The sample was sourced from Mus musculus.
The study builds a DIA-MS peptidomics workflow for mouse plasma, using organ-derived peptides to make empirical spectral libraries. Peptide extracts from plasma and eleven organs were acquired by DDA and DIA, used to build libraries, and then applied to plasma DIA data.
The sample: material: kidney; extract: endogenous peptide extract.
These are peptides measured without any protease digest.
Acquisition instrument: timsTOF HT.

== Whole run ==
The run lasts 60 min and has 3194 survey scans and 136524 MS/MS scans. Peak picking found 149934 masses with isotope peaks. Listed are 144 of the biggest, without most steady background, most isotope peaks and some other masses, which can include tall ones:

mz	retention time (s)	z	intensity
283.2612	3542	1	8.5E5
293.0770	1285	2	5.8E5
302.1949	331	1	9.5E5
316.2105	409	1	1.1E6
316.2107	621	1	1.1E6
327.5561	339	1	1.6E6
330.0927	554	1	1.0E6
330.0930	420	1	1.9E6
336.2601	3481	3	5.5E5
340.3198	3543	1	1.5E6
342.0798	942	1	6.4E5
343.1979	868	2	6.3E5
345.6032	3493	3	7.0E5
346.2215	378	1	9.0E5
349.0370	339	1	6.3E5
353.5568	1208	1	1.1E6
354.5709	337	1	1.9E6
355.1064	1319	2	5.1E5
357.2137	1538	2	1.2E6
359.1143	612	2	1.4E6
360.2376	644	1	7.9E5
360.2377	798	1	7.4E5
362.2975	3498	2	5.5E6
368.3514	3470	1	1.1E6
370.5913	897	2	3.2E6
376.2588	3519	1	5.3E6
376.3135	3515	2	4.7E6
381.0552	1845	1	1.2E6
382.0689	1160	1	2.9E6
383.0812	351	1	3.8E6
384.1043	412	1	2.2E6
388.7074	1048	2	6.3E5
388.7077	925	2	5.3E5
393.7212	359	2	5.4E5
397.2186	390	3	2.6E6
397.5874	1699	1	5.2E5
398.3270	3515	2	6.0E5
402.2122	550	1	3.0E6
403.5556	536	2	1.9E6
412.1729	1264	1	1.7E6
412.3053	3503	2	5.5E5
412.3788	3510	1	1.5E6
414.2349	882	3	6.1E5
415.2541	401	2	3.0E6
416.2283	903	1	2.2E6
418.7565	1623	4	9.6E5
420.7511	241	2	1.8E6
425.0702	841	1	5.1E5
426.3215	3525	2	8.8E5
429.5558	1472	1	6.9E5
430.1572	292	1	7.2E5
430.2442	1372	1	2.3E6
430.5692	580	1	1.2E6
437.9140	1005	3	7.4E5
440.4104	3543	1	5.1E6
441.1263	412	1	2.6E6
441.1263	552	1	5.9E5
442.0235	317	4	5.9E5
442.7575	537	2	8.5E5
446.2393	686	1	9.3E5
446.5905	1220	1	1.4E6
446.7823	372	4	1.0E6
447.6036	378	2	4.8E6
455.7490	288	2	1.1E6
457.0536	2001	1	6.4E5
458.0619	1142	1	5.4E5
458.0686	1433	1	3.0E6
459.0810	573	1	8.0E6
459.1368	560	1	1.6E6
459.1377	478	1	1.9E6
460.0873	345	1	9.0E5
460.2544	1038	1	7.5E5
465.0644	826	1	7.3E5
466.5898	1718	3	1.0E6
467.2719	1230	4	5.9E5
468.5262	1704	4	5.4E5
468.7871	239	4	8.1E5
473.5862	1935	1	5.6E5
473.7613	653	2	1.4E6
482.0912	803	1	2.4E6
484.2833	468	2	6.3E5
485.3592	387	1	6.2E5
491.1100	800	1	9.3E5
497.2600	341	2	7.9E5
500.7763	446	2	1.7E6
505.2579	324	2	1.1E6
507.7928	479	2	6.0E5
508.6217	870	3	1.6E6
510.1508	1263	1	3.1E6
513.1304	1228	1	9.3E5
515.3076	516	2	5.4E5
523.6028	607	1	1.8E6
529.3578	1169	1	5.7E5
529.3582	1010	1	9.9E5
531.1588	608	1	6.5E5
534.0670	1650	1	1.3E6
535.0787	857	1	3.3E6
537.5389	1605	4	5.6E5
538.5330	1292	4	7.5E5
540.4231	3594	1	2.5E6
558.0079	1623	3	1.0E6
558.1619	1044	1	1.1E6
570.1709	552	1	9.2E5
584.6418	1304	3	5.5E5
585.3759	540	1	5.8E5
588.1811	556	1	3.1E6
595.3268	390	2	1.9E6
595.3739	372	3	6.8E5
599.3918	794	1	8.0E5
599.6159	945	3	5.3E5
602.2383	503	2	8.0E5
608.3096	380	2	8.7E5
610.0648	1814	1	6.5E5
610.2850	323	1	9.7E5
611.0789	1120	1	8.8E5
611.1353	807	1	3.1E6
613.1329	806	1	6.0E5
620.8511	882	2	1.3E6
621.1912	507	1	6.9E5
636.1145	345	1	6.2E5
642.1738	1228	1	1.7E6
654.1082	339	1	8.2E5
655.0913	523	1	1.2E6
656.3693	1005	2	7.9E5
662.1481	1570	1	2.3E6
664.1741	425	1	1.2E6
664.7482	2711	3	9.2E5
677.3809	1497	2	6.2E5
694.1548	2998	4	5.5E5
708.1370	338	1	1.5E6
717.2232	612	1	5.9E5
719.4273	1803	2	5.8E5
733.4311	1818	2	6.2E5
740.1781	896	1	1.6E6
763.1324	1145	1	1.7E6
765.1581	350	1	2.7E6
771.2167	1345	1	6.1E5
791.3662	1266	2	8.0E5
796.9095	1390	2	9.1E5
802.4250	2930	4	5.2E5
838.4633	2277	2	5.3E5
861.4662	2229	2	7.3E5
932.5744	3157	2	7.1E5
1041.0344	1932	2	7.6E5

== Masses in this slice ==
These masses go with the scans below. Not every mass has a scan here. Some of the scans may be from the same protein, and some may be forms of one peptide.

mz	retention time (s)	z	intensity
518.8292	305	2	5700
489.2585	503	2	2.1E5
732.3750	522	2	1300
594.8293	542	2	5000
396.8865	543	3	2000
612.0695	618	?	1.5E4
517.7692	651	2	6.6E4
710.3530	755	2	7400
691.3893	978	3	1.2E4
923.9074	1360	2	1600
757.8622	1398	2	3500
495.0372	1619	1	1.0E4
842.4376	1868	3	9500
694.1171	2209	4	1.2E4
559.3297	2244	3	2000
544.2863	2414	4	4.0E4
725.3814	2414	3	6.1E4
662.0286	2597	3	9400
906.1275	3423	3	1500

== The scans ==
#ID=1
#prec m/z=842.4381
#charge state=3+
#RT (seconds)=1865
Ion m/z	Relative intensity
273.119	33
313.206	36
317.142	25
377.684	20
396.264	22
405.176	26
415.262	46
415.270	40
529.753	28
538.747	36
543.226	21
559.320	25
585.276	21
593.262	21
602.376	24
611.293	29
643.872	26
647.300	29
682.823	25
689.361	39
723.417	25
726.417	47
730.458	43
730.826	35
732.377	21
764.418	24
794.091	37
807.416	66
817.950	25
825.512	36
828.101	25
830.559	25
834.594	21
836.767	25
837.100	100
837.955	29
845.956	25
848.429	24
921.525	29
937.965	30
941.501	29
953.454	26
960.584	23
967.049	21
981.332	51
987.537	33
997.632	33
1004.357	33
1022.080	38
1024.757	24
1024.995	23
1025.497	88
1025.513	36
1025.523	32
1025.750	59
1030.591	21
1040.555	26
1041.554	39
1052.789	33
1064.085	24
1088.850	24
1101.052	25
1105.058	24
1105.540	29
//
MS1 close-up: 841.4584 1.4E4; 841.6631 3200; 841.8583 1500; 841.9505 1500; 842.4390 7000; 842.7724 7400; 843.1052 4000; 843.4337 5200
Assigned peaks: y7^2 415.27; b10-H2O^2 529.75; b10^2 538.75; b5 593.26; y12^2 643.87; y6 730.46; prec-NH3^3 836.77; y16^2 845.96; b18-H2O^2 953.45; y19^2 1040.56
Interpretation: [+42.0106]-SSTQFNKGPSYGLSAEVKNRLLS [90%]
Source protein: Calponin-2 (Cnn2, Q08093)

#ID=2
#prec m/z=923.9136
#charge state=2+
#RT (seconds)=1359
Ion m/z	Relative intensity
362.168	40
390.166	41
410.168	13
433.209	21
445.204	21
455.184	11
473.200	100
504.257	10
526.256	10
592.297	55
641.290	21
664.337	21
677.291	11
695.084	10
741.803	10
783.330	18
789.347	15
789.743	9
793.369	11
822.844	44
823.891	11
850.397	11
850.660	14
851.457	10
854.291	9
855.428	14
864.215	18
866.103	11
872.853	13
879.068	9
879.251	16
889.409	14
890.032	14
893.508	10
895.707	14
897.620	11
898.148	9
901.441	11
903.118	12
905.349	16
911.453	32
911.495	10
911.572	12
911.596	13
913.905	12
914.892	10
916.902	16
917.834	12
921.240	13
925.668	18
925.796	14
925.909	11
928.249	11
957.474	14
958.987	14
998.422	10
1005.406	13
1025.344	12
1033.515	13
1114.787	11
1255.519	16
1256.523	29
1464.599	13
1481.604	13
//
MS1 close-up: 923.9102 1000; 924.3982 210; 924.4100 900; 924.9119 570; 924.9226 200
Assigned peaks: internal PEY 390.17; a6 445.20; b6-H2O 455.18; b6 473.20; y5 592.30; b8 641.29; b12 998.42; b15 1255.52; b17-NH3 1464.60; b17 1481.60
Interpretation: SAADGAPAGDGQGEAPEYLA [90%]
Source protein: Calponin-2 (Cnn2, Q08093)

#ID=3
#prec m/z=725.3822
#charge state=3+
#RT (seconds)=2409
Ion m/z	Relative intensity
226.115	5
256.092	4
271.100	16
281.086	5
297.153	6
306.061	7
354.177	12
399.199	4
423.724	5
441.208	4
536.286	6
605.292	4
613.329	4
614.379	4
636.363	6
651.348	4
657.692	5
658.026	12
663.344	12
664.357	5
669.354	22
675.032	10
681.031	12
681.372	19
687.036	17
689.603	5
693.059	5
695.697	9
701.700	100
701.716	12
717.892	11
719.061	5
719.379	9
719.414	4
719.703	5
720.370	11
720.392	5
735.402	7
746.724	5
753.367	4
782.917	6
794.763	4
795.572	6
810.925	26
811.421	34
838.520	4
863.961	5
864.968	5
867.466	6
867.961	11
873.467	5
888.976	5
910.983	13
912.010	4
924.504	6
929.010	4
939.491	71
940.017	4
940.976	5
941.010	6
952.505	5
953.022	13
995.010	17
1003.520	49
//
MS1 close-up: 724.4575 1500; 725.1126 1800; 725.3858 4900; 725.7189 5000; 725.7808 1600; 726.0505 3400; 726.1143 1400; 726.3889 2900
Assigned peaks: y2 271.10; b3 297.15; b4 354.18; y3 399.20; b5 441.21; b6-H2O 536.29; y5 613.33; y10^2 636.36; y17^3 669.35; y18^3 701.70; y11^2 717.89; prec-H2O^3 719.38; prec-NH3^3 719.70; y13^2 810.93; y13^2 isotope 811.42; y14^2 867.47; y14^2 isotope 867.96; y15^2 910.98; y16^2 939.49; b17^2 952.51; y17-NH3^2 995.01; y17^2 1003.52
Interpretation: APQGSLGEYLFERLTLKHD [99%]
Source protein: Ferritin light chain 1 (Ftl1, P29391)

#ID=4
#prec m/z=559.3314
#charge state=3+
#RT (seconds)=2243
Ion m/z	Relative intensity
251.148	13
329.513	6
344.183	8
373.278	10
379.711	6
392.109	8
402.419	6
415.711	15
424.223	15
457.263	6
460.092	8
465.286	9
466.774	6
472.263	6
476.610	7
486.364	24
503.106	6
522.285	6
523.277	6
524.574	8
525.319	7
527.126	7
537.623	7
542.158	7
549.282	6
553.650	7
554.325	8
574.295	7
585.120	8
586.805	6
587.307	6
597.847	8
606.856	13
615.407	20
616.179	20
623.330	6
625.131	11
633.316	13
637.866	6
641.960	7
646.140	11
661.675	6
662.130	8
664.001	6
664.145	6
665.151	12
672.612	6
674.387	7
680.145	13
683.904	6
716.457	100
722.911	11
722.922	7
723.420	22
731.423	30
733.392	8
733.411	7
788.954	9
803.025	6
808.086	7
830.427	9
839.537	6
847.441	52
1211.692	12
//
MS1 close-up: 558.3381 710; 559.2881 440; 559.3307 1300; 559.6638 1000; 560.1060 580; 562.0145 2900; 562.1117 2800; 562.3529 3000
Assigned peaks: internal LH 251.15; internal ITE 344.18; y3 373.28; b8-NH3^2 415.71; b8^2 424.22; internal ITEL 457.26; b4 465.29; y4 486.36; b10-H2O^2 522.29; prec-NH3^3 553.65; b11-H2O^2 586.81; b11-NH3^2 587.31; y11-NH3^2 597.85; y5 615.41; y6 716.46; y13-NH3^2 722.91; y13^2 731.42; b7 733.39; b8-NH3 830.43; b8 847.44; y11 1211.69
Interpretation: TILHPNGNITELLLK [99%]
Source protein: Staphylococcal nuclease domain-containing protein 1 (Snd1, Q78PY7)

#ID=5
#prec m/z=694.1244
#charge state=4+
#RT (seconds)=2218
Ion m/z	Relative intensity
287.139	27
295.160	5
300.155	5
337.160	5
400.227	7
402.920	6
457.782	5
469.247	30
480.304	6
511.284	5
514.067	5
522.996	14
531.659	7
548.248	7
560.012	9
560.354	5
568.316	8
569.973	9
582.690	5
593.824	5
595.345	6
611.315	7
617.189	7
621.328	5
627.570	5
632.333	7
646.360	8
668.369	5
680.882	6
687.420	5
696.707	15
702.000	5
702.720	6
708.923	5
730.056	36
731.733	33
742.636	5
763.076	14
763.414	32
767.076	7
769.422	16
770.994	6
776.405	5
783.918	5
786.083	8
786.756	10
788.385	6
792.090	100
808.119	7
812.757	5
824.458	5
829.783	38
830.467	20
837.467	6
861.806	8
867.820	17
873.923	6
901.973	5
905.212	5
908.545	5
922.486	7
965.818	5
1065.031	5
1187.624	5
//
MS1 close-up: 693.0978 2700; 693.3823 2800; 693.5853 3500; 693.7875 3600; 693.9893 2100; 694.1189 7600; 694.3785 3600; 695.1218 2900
Assigned peaks: b2 287.14; y2 295.16; b3 400.23; b4-H2O 469.25; y8^2 511.28; b5-H2O 568.32; y10^2 621.33; y19^3 730.06; y20^3 763.08; y20^3 isotope 763.41; y21^3 792.09; y22^3 829.78; y16^2 922.49; y21^2 1187.62
Interpretation: [+42.0106]-MLLSVTSRPGISTFGYNKNNKKLY [90%]
Source protein: RNA-binding motif, single-stranded-interacting protein 2 (Rbms2, Q8VC70)

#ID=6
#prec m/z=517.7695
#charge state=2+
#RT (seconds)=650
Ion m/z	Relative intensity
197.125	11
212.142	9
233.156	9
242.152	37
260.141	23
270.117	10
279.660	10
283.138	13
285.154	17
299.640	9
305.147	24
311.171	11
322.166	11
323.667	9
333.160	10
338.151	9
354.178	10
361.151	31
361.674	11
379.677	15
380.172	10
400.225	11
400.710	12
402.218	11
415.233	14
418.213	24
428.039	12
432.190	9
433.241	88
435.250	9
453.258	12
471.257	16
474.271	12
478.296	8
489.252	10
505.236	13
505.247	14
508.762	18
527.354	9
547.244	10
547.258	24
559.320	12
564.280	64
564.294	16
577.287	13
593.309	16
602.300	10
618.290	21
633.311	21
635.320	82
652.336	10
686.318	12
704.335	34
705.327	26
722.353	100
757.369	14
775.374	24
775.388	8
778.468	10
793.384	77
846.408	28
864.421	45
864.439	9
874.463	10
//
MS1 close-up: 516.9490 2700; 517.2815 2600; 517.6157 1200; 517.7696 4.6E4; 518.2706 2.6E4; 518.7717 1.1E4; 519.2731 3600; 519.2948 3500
Assigned peaks: b3 242.15; internal MK 260.14; y3 305.15; internal ASAM 361.15; y7^2 361.67; b5 400.23; y4-H2O 415.23; internal SAMK 418.21; y4 433.24; b6 471.26; y10^2 489.25; prec-H2O^2 508.76; y5-NH3 547.26; y5 564.28; b7 602.30; y6-NH3 618.29; y6 635.32; y7-H2O 704.34; y7-NH3 705.33; y7 722.35; y8-H2O 775.37; y8 793.38; y9-H2O 846.41; y9 864.42
Interpretation: GLAASAMKSQA [99%]
Source protein: HIG1 domain family member 2A (Higd2a, Q9CQJ1)

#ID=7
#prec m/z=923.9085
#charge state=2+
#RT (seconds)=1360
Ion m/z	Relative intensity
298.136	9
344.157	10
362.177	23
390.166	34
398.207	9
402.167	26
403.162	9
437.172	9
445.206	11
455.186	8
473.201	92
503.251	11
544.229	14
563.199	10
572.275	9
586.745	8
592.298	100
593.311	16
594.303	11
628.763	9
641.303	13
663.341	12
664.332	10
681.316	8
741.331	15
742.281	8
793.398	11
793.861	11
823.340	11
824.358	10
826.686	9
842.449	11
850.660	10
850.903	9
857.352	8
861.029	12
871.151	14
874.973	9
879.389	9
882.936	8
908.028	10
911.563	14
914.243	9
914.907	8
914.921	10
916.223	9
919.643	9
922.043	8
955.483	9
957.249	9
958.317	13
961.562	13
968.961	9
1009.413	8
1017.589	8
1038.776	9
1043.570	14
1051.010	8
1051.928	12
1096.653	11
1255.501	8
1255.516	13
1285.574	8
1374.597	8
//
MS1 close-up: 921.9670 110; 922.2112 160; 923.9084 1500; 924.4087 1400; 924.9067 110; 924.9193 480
Same precursor as scan 2 and at about the same time. The peaks in common include that scan's b6, b15 and y5.
Assigned peaks: internal PEY 390.17; b5 402.17; a6 445.21; b6-H2O 455.19; b6 473.20; internal PEYL 503.25; y5 592.30; y6 663.34; prec-H2O^2 914.91; b15 1255.52; y14 1374.60
Interpretation: SAADGAPAGDGQGEAPEYLA [60%]
Source protein: Calponin-2 (Cnn2, Q08093), if the peptide is right

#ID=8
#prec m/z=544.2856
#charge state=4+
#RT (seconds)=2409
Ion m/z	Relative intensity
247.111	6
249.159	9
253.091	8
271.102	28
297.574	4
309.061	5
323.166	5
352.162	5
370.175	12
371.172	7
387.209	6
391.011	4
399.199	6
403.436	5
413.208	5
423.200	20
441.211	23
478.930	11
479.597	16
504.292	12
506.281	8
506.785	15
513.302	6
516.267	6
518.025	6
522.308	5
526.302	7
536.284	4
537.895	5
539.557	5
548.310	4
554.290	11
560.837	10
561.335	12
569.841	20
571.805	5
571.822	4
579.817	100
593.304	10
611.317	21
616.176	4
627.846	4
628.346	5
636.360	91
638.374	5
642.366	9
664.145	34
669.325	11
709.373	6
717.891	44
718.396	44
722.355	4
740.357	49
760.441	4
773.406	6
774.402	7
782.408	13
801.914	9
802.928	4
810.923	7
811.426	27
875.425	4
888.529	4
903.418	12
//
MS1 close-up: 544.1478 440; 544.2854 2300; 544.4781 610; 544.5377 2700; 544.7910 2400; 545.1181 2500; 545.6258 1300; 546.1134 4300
Same neutral mass as scan 3, at another charge and at about the same time. Shared peaks include scan 3's b5, y2, y3, y10^2, y11^2 and y13^2.
Assigned peaks: y2-H2O 253.09; y2 271.10; internal PQGS 370.18; y3 399.20; b5-H2O 423.20; b5 441.21; y11^3 478.93; y8^2 506.28; a6 526.30; b6-H2O 536.28; b6 554.29; y9^2 579.82; b7-H2O 593.30; b7 611.32; y10-NH3^2 627.85; y10-NH3^2 isotope 628.35; y10^2 636.36; y11-NH3^2 709.37; y11^2 717.89; y11^2 isotope 718.40; b8-H2O 722.36; b8 740.36; y12-H2O^2 773.41; y12^2 782.41; y13-H2O^2 801.91; y13^2 810.92; a9 875.43; b9 903.42
Interpretation: APQGSLGEYLFERLTLKHD [98%]
Source protein: Ferritin light chain 1 (Ftl1, P29391)

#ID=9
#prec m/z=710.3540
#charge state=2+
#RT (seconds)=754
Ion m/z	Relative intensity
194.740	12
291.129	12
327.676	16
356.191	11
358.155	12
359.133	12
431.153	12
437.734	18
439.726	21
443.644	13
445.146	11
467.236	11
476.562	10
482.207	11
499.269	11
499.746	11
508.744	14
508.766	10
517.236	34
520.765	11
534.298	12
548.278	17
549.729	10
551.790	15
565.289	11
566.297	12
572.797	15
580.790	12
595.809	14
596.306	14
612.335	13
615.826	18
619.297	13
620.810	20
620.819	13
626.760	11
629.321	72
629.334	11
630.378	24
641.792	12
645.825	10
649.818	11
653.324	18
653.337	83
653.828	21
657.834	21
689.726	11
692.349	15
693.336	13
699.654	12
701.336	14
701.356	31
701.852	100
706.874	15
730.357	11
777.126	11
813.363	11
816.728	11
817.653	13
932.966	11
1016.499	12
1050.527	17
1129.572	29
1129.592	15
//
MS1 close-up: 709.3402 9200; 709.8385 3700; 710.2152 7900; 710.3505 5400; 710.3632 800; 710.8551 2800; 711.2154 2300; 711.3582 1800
Assigned peaks: y3 291.13; internal GLQG 356.19; b10-H2O^2 499.75; b10^2 508.74; b5 517.24; b11^2 565.29; y12-H2O^2 595.81; y12-H2O^2 isotope 596.31; y7 619.30; b12-NH3^2 620.81; b12^2 629.32; y13^2 653.34; b13^2 657.83; prec-H2O^2 701.36; prec-NH3^2 701.85; b10 1016.50; y10 1050.53; b11 1129.57
Interpretation: NPGTFQRSAGLQGS [99%]
Source protein: Decreased expression in renal and prostate cancer protein (Derpc, P0CG14)

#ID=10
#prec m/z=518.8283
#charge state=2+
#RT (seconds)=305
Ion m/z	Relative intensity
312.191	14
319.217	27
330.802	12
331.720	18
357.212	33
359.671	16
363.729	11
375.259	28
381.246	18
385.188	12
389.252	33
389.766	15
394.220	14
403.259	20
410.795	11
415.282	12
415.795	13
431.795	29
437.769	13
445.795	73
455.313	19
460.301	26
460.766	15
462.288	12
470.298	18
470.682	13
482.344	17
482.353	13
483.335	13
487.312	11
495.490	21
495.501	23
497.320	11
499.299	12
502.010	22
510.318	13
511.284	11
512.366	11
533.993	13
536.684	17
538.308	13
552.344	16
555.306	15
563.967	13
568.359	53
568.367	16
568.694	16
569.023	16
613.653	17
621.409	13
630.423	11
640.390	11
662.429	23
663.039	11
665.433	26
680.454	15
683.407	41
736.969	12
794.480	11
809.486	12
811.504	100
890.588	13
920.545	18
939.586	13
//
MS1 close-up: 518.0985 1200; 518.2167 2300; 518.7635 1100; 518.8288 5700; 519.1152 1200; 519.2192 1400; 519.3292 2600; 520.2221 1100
Assigned peaks: internal TPI 312.19; b6-H2O^2 331.72; y3 357.21; b7^2 389.25; b8^2 445.80; y8^2 470.30; b4 482.34; prec-NH3^2 510.32; y5 555.31; b6-H2O 662.43; b6 680.45; y6 683.41; y7-NH3 794.48; y7 811.50; b8 890.59; y8 939.59
Interpretation: PKKKPTPIQ [99%]
Source protein: Dual specificity mitogen-activated protein kinase kinase 1 (Map2k1, P31938)

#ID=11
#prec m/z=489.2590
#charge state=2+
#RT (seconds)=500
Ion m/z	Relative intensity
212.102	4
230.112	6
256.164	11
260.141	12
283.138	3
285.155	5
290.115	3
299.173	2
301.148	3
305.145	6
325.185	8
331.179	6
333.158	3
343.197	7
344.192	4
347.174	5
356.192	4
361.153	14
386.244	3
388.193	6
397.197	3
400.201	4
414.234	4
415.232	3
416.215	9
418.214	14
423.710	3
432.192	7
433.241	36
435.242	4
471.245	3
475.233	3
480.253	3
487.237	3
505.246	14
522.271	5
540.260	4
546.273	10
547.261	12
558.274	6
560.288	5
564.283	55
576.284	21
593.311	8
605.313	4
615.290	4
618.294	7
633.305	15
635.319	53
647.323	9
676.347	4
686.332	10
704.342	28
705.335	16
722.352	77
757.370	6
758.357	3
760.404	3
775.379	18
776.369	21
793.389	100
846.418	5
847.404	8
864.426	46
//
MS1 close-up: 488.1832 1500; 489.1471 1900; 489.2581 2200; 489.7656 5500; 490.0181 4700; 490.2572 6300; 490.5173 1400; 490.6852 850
Compared with scan 6, the neutral mass is about 57.02 Da lighter. Recurring here: that scan's y3, y4, y5, y6, y7, y8 and y9. Moved by the same mass: that scan's b5 to 343.20 (b4 here), b6 to 414.23 (b5 here).
Assigned peaks: internal AAS-H2O 212.10; internal AAS 230.11; b3 256.16; internal MK 260.14; internal SAM 290.12; internal AASA 301.15; y3 305.15; b4-H2O 325.19; internal AMK 331.18; b4 343.20; internal KSQ 344.19; internal MKS 347.17; internal ASAM 361.15; a5 386.24; y8-H2O^2 388.19; y8^2 397.20; b5 414.23; y4-H2O 415.23; y4-NH3 416.22; internal SAMK 418.21; y9-H2O^2 423.71; y4 433.24; internal MKSQ 475.23; prec-H2O^2 480.25; y5-H2O 546.27; y5-NH3 547.26; y5 564.28; y6-NH3 618.29; y6 635.32; y7-H2O 704.34; y7 722.35; b8 760.40; y8-H2O 775.38; y8-NH3 776.37; y8 793.39; y9-H2O 846.42; y9-NH3 847.40; y9 864.43
Interpretation: LAASAMKSQA [99%]
Source protein: HIG1 domain family member 2A (Higd2a, Q9CQJ1)

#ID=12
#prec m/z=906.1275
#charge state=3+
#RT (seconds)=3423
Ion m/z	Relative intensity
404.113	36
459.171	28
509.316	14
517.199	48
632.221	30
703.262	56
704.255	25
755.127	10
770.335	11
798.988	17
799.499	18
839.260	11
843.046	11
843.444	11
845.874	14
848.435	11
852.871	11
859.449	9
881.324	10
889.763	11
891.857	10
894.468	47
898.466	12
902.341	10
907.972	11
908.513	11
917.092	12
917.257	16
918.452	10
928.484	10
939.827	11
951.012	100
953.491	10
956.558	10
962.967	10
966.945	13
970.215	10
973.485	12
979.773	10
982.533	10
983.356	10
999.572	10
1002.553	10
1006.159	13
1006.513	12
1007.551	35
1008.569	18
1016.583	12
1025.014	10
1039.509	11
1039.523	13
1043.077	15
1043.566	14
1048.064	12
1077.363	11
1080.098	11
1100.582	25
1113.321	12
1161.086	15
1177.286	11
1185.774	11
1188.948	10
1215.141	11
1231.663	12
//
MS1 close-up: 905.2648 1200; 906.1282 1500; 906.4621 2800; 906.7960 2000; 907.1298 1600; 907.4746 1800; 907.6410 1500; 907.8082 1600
Assigned peaks: b3 404.11; internal DDLD 459.17; b4 517.20; b5 632.22; b6 703.26; y23^3 848.44; y16^2 894.47; y17^2 951.01; y18^2 1007.55; y19^2 1043.08; y20^2 1100.58
Interpretation: [+42.0106]-MDDLDALLADLESTTSHISKRPVF [90%]
Source protein: Paxillin (Pxn, Q8VI36)

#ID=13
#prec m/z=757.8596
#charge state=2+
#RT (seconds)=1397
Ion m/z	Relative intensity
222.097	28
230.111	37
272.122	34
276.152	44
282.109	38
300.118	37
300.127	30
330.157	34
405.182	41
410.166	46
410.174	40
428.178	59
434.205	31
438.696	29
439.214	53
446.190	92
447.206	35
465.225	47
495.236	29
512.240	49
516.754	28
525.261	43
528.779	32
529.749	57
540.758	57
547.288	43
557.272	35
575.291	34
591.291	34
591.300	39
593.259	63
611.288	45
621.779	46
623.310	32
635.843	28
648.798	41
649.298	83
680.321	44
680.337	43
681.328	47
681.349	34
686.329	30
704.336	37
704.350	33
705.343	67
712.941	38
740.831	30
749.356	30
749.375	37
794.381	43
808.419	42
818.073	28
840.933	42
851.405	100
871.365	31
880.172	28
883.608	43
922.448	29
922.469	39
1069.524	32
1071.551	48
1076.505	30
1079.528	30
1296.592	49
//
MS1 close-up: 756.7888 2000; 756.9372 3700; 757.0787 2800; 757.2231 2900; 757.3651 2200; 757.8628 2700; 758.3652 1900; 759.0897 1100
Assigned peaks: y3 276.15; b3-H2O 300.12; internal GPSY 405.18; b4-H2O 428.18; y4 439.21; b4 446.19; b9^2 495.24; b10-H2O^2 529.75; b5 593.26; b11-H2O^2 611.29; y6 623.31; b12^2 648.80; y7 680.32; b13^2 705.34; prec-NH3^2 749.36; y8 808.42; y9 922.47; y10 1069.52; b10 1076.51; b12 1296.59
Interpretation: [+42.0106]-SSTQFNKGPSYGLS [99%]
Source protein: Calponin-2 (Cnn2, Q08093)

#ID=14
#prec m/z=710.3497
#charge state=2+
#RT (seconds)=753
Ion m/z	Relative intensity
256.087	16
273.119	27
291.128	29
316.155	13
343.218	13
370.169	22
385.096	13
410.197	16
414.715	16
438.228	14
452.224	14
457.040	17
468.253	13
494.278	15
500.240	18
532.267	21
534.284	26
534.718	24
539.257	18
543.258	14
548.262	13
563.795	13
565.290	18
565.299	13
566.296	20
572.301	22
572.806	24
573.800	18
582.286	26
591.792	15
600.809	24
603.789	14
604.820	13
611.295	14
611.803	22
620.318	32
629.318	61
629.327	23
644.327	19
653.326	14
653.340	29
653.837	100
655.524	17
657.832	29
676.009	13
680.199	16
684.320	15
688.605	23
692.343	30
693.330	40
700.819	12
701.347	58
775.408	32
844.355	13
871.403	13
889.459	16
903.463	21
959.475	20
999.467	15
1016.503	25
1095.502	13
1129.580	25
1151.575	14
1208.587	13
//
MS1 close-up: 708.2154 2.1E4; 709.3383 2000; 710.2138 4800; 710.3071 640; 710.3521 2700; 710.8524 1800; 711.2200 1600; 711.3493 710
The same precursor as scan 9 and at about the same time. Shared peaks include scan 9's b10, b11, b11^2, b12^2, b13^2, y3 and y13^2.
Assigned peaks: y3-H2O 273.12; y3 291.13; b4 370.17; b10-NH3^2 500.24; y6 532.27; b11^2 565.29; b12-H2O^2 620.32; b12^2 629.32; y13-H2O^2 644.33; y13^2 653.33; b13^2 657.83; prec-H2O^2 701.35; y8 775.41; b8-NH3 871.40; y9 903.46; b9 959.48; b10-NH3 999.47; b10 1016.50; b11 1129.58; y11 1151.58; y12 1208.59
Interpretation: NPGTFQRSAGLQGS [99%]
Source protein: Decreased expression in renal and prostate cancer protein (Derpc, P0CG14)

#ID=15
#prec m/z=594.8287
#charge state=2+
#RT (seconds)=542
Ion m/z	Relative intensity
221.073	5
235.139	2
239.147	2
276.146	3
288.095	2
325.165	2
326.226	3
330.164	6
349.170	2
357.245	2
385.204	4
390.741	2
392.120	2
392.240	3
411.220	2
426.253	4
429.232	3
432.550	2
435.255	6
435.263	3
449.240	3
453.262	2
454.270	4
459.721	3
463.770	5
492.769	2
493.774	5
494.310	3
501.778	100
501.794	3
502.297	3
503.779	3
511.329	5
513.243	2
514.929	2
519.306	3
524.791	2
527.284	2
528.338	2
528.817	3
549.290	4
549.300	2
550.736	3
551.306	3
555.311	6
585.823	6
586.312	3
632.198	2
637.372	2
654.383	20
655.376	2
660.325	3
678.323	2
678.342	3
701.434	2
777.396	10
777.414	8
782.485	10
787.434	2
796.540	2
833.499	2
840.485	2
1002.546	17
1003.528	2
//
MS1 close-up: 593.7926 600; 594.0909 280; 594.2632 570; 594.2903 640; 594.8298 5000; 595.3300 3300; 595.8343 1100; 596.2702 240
Assigned peaks: y2 221.07; internal VET 330.16; y3 349.17; internal VETV 429.23; y9-H2O^2 492.77; y9^2 501.78; b5 511.33; b10-H2O^2 519.31; y5 549.29; y10^2 551.31; internal PKVET 555.31; prec-H2O^2 585.82; prec-NH3^2 586.31; internal PKVETV 654.38; y6-H2O 660.33; y6 678.32; y7 777.40; b8 840.49; y9 1002.55
Interpretation: SVPKVETVKSD [99%]
Source protein: Eukaryotic translation initiation factor 5 (Eif5, P59325)

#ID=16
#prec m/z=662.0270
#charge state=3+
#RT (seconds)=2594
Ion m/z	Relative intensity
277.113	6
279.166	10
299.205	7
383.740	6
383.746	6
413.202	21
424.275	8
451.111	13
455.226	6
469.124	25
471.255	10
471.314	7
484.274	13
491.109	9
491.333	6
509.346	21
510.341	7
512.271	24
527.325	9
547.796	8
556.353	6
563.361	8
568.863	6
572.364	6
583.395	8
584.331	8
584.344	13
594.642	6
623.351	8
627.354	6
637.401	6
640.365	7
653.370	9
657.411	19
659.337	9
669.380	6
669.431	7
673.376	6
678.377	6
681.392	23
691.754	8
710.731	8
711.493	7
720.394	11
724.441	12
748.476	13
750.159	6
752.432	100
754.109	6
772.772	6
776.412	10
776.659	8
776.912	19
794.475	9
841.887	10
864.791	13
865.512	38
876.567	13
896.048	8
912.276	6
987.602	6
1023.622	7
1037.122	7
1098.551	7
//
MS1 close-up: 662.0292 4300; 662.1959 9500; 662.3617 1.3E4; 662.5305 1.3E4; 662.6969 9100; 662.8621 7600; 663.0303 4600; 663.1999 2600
Assigned peaks: none made
Interpretation: none found

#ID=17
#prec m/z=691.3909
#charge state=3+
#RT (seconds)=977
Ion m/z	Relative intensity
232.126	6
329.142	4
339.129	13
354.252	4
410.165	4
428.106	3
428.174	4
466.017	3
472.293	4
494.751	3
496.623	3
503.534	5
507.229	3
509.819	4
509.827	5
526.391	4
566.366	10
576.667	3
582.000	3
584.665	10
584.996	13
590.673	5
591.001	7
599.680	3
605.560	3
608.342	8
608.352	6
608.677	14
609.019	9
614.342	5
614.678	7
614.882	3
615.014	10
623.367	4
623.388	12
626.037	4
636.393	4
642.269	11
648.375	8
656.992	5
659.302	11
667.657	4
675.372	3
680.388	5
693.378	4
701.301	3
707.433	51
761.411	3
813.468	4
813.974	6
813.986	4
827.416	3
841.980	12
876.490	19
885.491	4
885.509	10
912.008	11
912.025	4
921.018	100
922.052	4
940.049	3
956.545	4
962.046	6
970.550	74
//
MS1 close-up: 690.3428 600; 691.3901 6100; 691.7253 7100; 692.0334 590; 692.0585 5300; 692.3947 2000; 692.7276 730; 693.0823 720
Assigned peaks: y2 232.13; b3 354.25; b9^2 509.83; b10^2 566.37; b11-NH3^2 614.88; b11^2 623.39; y7-NH3 642.27; y7 659.30; b13^2 707.43; b15^2 813.47; b15^2 isotope 813.97; b16^2 841.98; b17-H2O^2 876.49; b17^2 885.49; b18-H2O^2 912.01; b18^2 921.02; b19-NH3^2 962.05; b19^2 970.55
Interpretation: PKKKPTPIQLNPAPDGSAVN [99%]
Source protein: Dual specificity mitogen-activated protein kinase kinase 1 (Map2k1, P31938)

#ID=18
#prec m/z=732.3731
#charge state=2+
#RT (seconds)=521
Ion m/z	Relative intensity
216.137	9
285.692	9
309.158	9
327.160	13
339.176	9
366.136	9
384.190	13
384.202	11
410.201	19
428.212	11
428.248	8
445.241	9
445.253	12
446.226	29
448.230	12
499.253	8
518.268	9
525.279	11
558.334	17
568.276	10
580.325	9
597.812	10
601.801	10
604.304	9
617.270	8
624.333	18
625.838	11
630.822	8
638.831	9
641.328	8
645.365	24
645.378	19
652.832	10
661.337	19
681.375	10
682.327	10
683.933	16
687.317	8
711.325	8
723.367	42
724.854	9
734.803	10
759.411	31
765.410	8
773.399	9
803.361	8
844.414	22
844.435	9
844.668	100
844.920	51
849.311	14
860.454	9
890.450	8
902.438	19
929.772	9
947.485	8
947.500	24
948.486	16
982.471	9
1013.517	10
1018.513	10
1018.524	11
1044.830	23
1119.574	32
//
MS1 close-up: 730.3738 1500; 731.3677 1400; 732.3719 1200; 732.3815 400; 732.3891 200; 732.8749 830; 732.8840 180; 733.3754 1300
Assigned peaks: b3-H2O 327.16; b8^2 410.20; b4-H2O 428.21; y4 445.25; b4 446.23; b5-H2O 499.25; y5 558.33; b6 604.30; y12^2 624.33; y6 645.37; prec-H2O^2 723.37; y7 759.41; y8 860.45; y9 947.49; y10 1018.52; y11 1119.57
Interpretation: [+42.0106]-SSKTASTNSIAQAR [99%]
Source protein: Guanine nucleotide-binding protein G(I)/G(S)/G(O) subunit gamma-12 (Gng12, Q9DAS9)

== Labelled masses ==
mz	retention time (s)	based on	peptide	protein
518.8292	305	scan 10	PKKKPTPIQ	Map2k1
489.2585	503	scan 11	LAASAMKSQA	Higd2a
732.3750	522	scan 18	[+42.0106]-SSKTASTNSIAQAR	Gng12
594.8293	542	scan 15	SVPKVETVKSD	Eif5
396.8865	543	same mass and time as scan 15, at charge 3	SVPKVETVKSD	Eif5
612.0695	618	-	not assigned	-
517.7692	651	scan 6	GLAASAMKSQA	Higd2a
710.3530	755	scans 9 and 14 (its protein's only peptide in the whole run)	NPGTFQRSAGLQGS	Derpc (rests on one peptide)
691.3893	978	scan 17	PKKKPTPIQLNPAPDGSAVN	Map2k1
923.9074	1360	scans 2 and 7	SAADGAPAGDGQGEAPEYLA	Cnn2
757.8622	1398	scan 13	[+42.0106]-SSTQFNKGPSYGLS	Cnn2
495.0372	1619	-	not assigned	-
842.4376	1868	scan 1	[+42.0106]-SSTQFNKGPSYGLSAEVKNRLLS	Cnn2
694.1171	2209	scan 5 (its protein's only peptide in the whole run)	[+42.0106]-MLLSVTSRPGISTFGYNKNNKKLY	Rbms2 (rests on one peptide)
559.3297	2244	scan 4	TILHPNGNITELLLK	Snd1
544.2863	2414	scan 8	APQGSLGEYLFERLTLKHD	Ftl1
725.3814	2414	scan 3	APQGSLGEYLFERLTLKHD	Ftl1
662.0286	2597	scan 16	not assigned	-
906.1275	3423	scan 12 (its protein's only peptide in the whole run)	[+42.0106]-MDDLDALLADLESTTSHISKRPVF	Pxn (rests on one peptide)

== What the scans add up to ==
- Scans 1, 2 and 13: 3 peptides of Calponin-2 (Cnn2, Q08093). These scans cover residues 2-24 and 278-297 of its 305 residues. Scan 7 may belong here too.
- Scans 6 and 11: 2 peptides of HIG1 domain family member 2A (Higd2a, Q9CQJ1). These scans cover residues 96-106 of its 106 residues.
- Scans 10 and 17: 2 peptides of Dual specificity mitogen-activated protein kinase kinase 1 (Map2k1, P31938). These scans cover residues 2-21 of its 393 residues.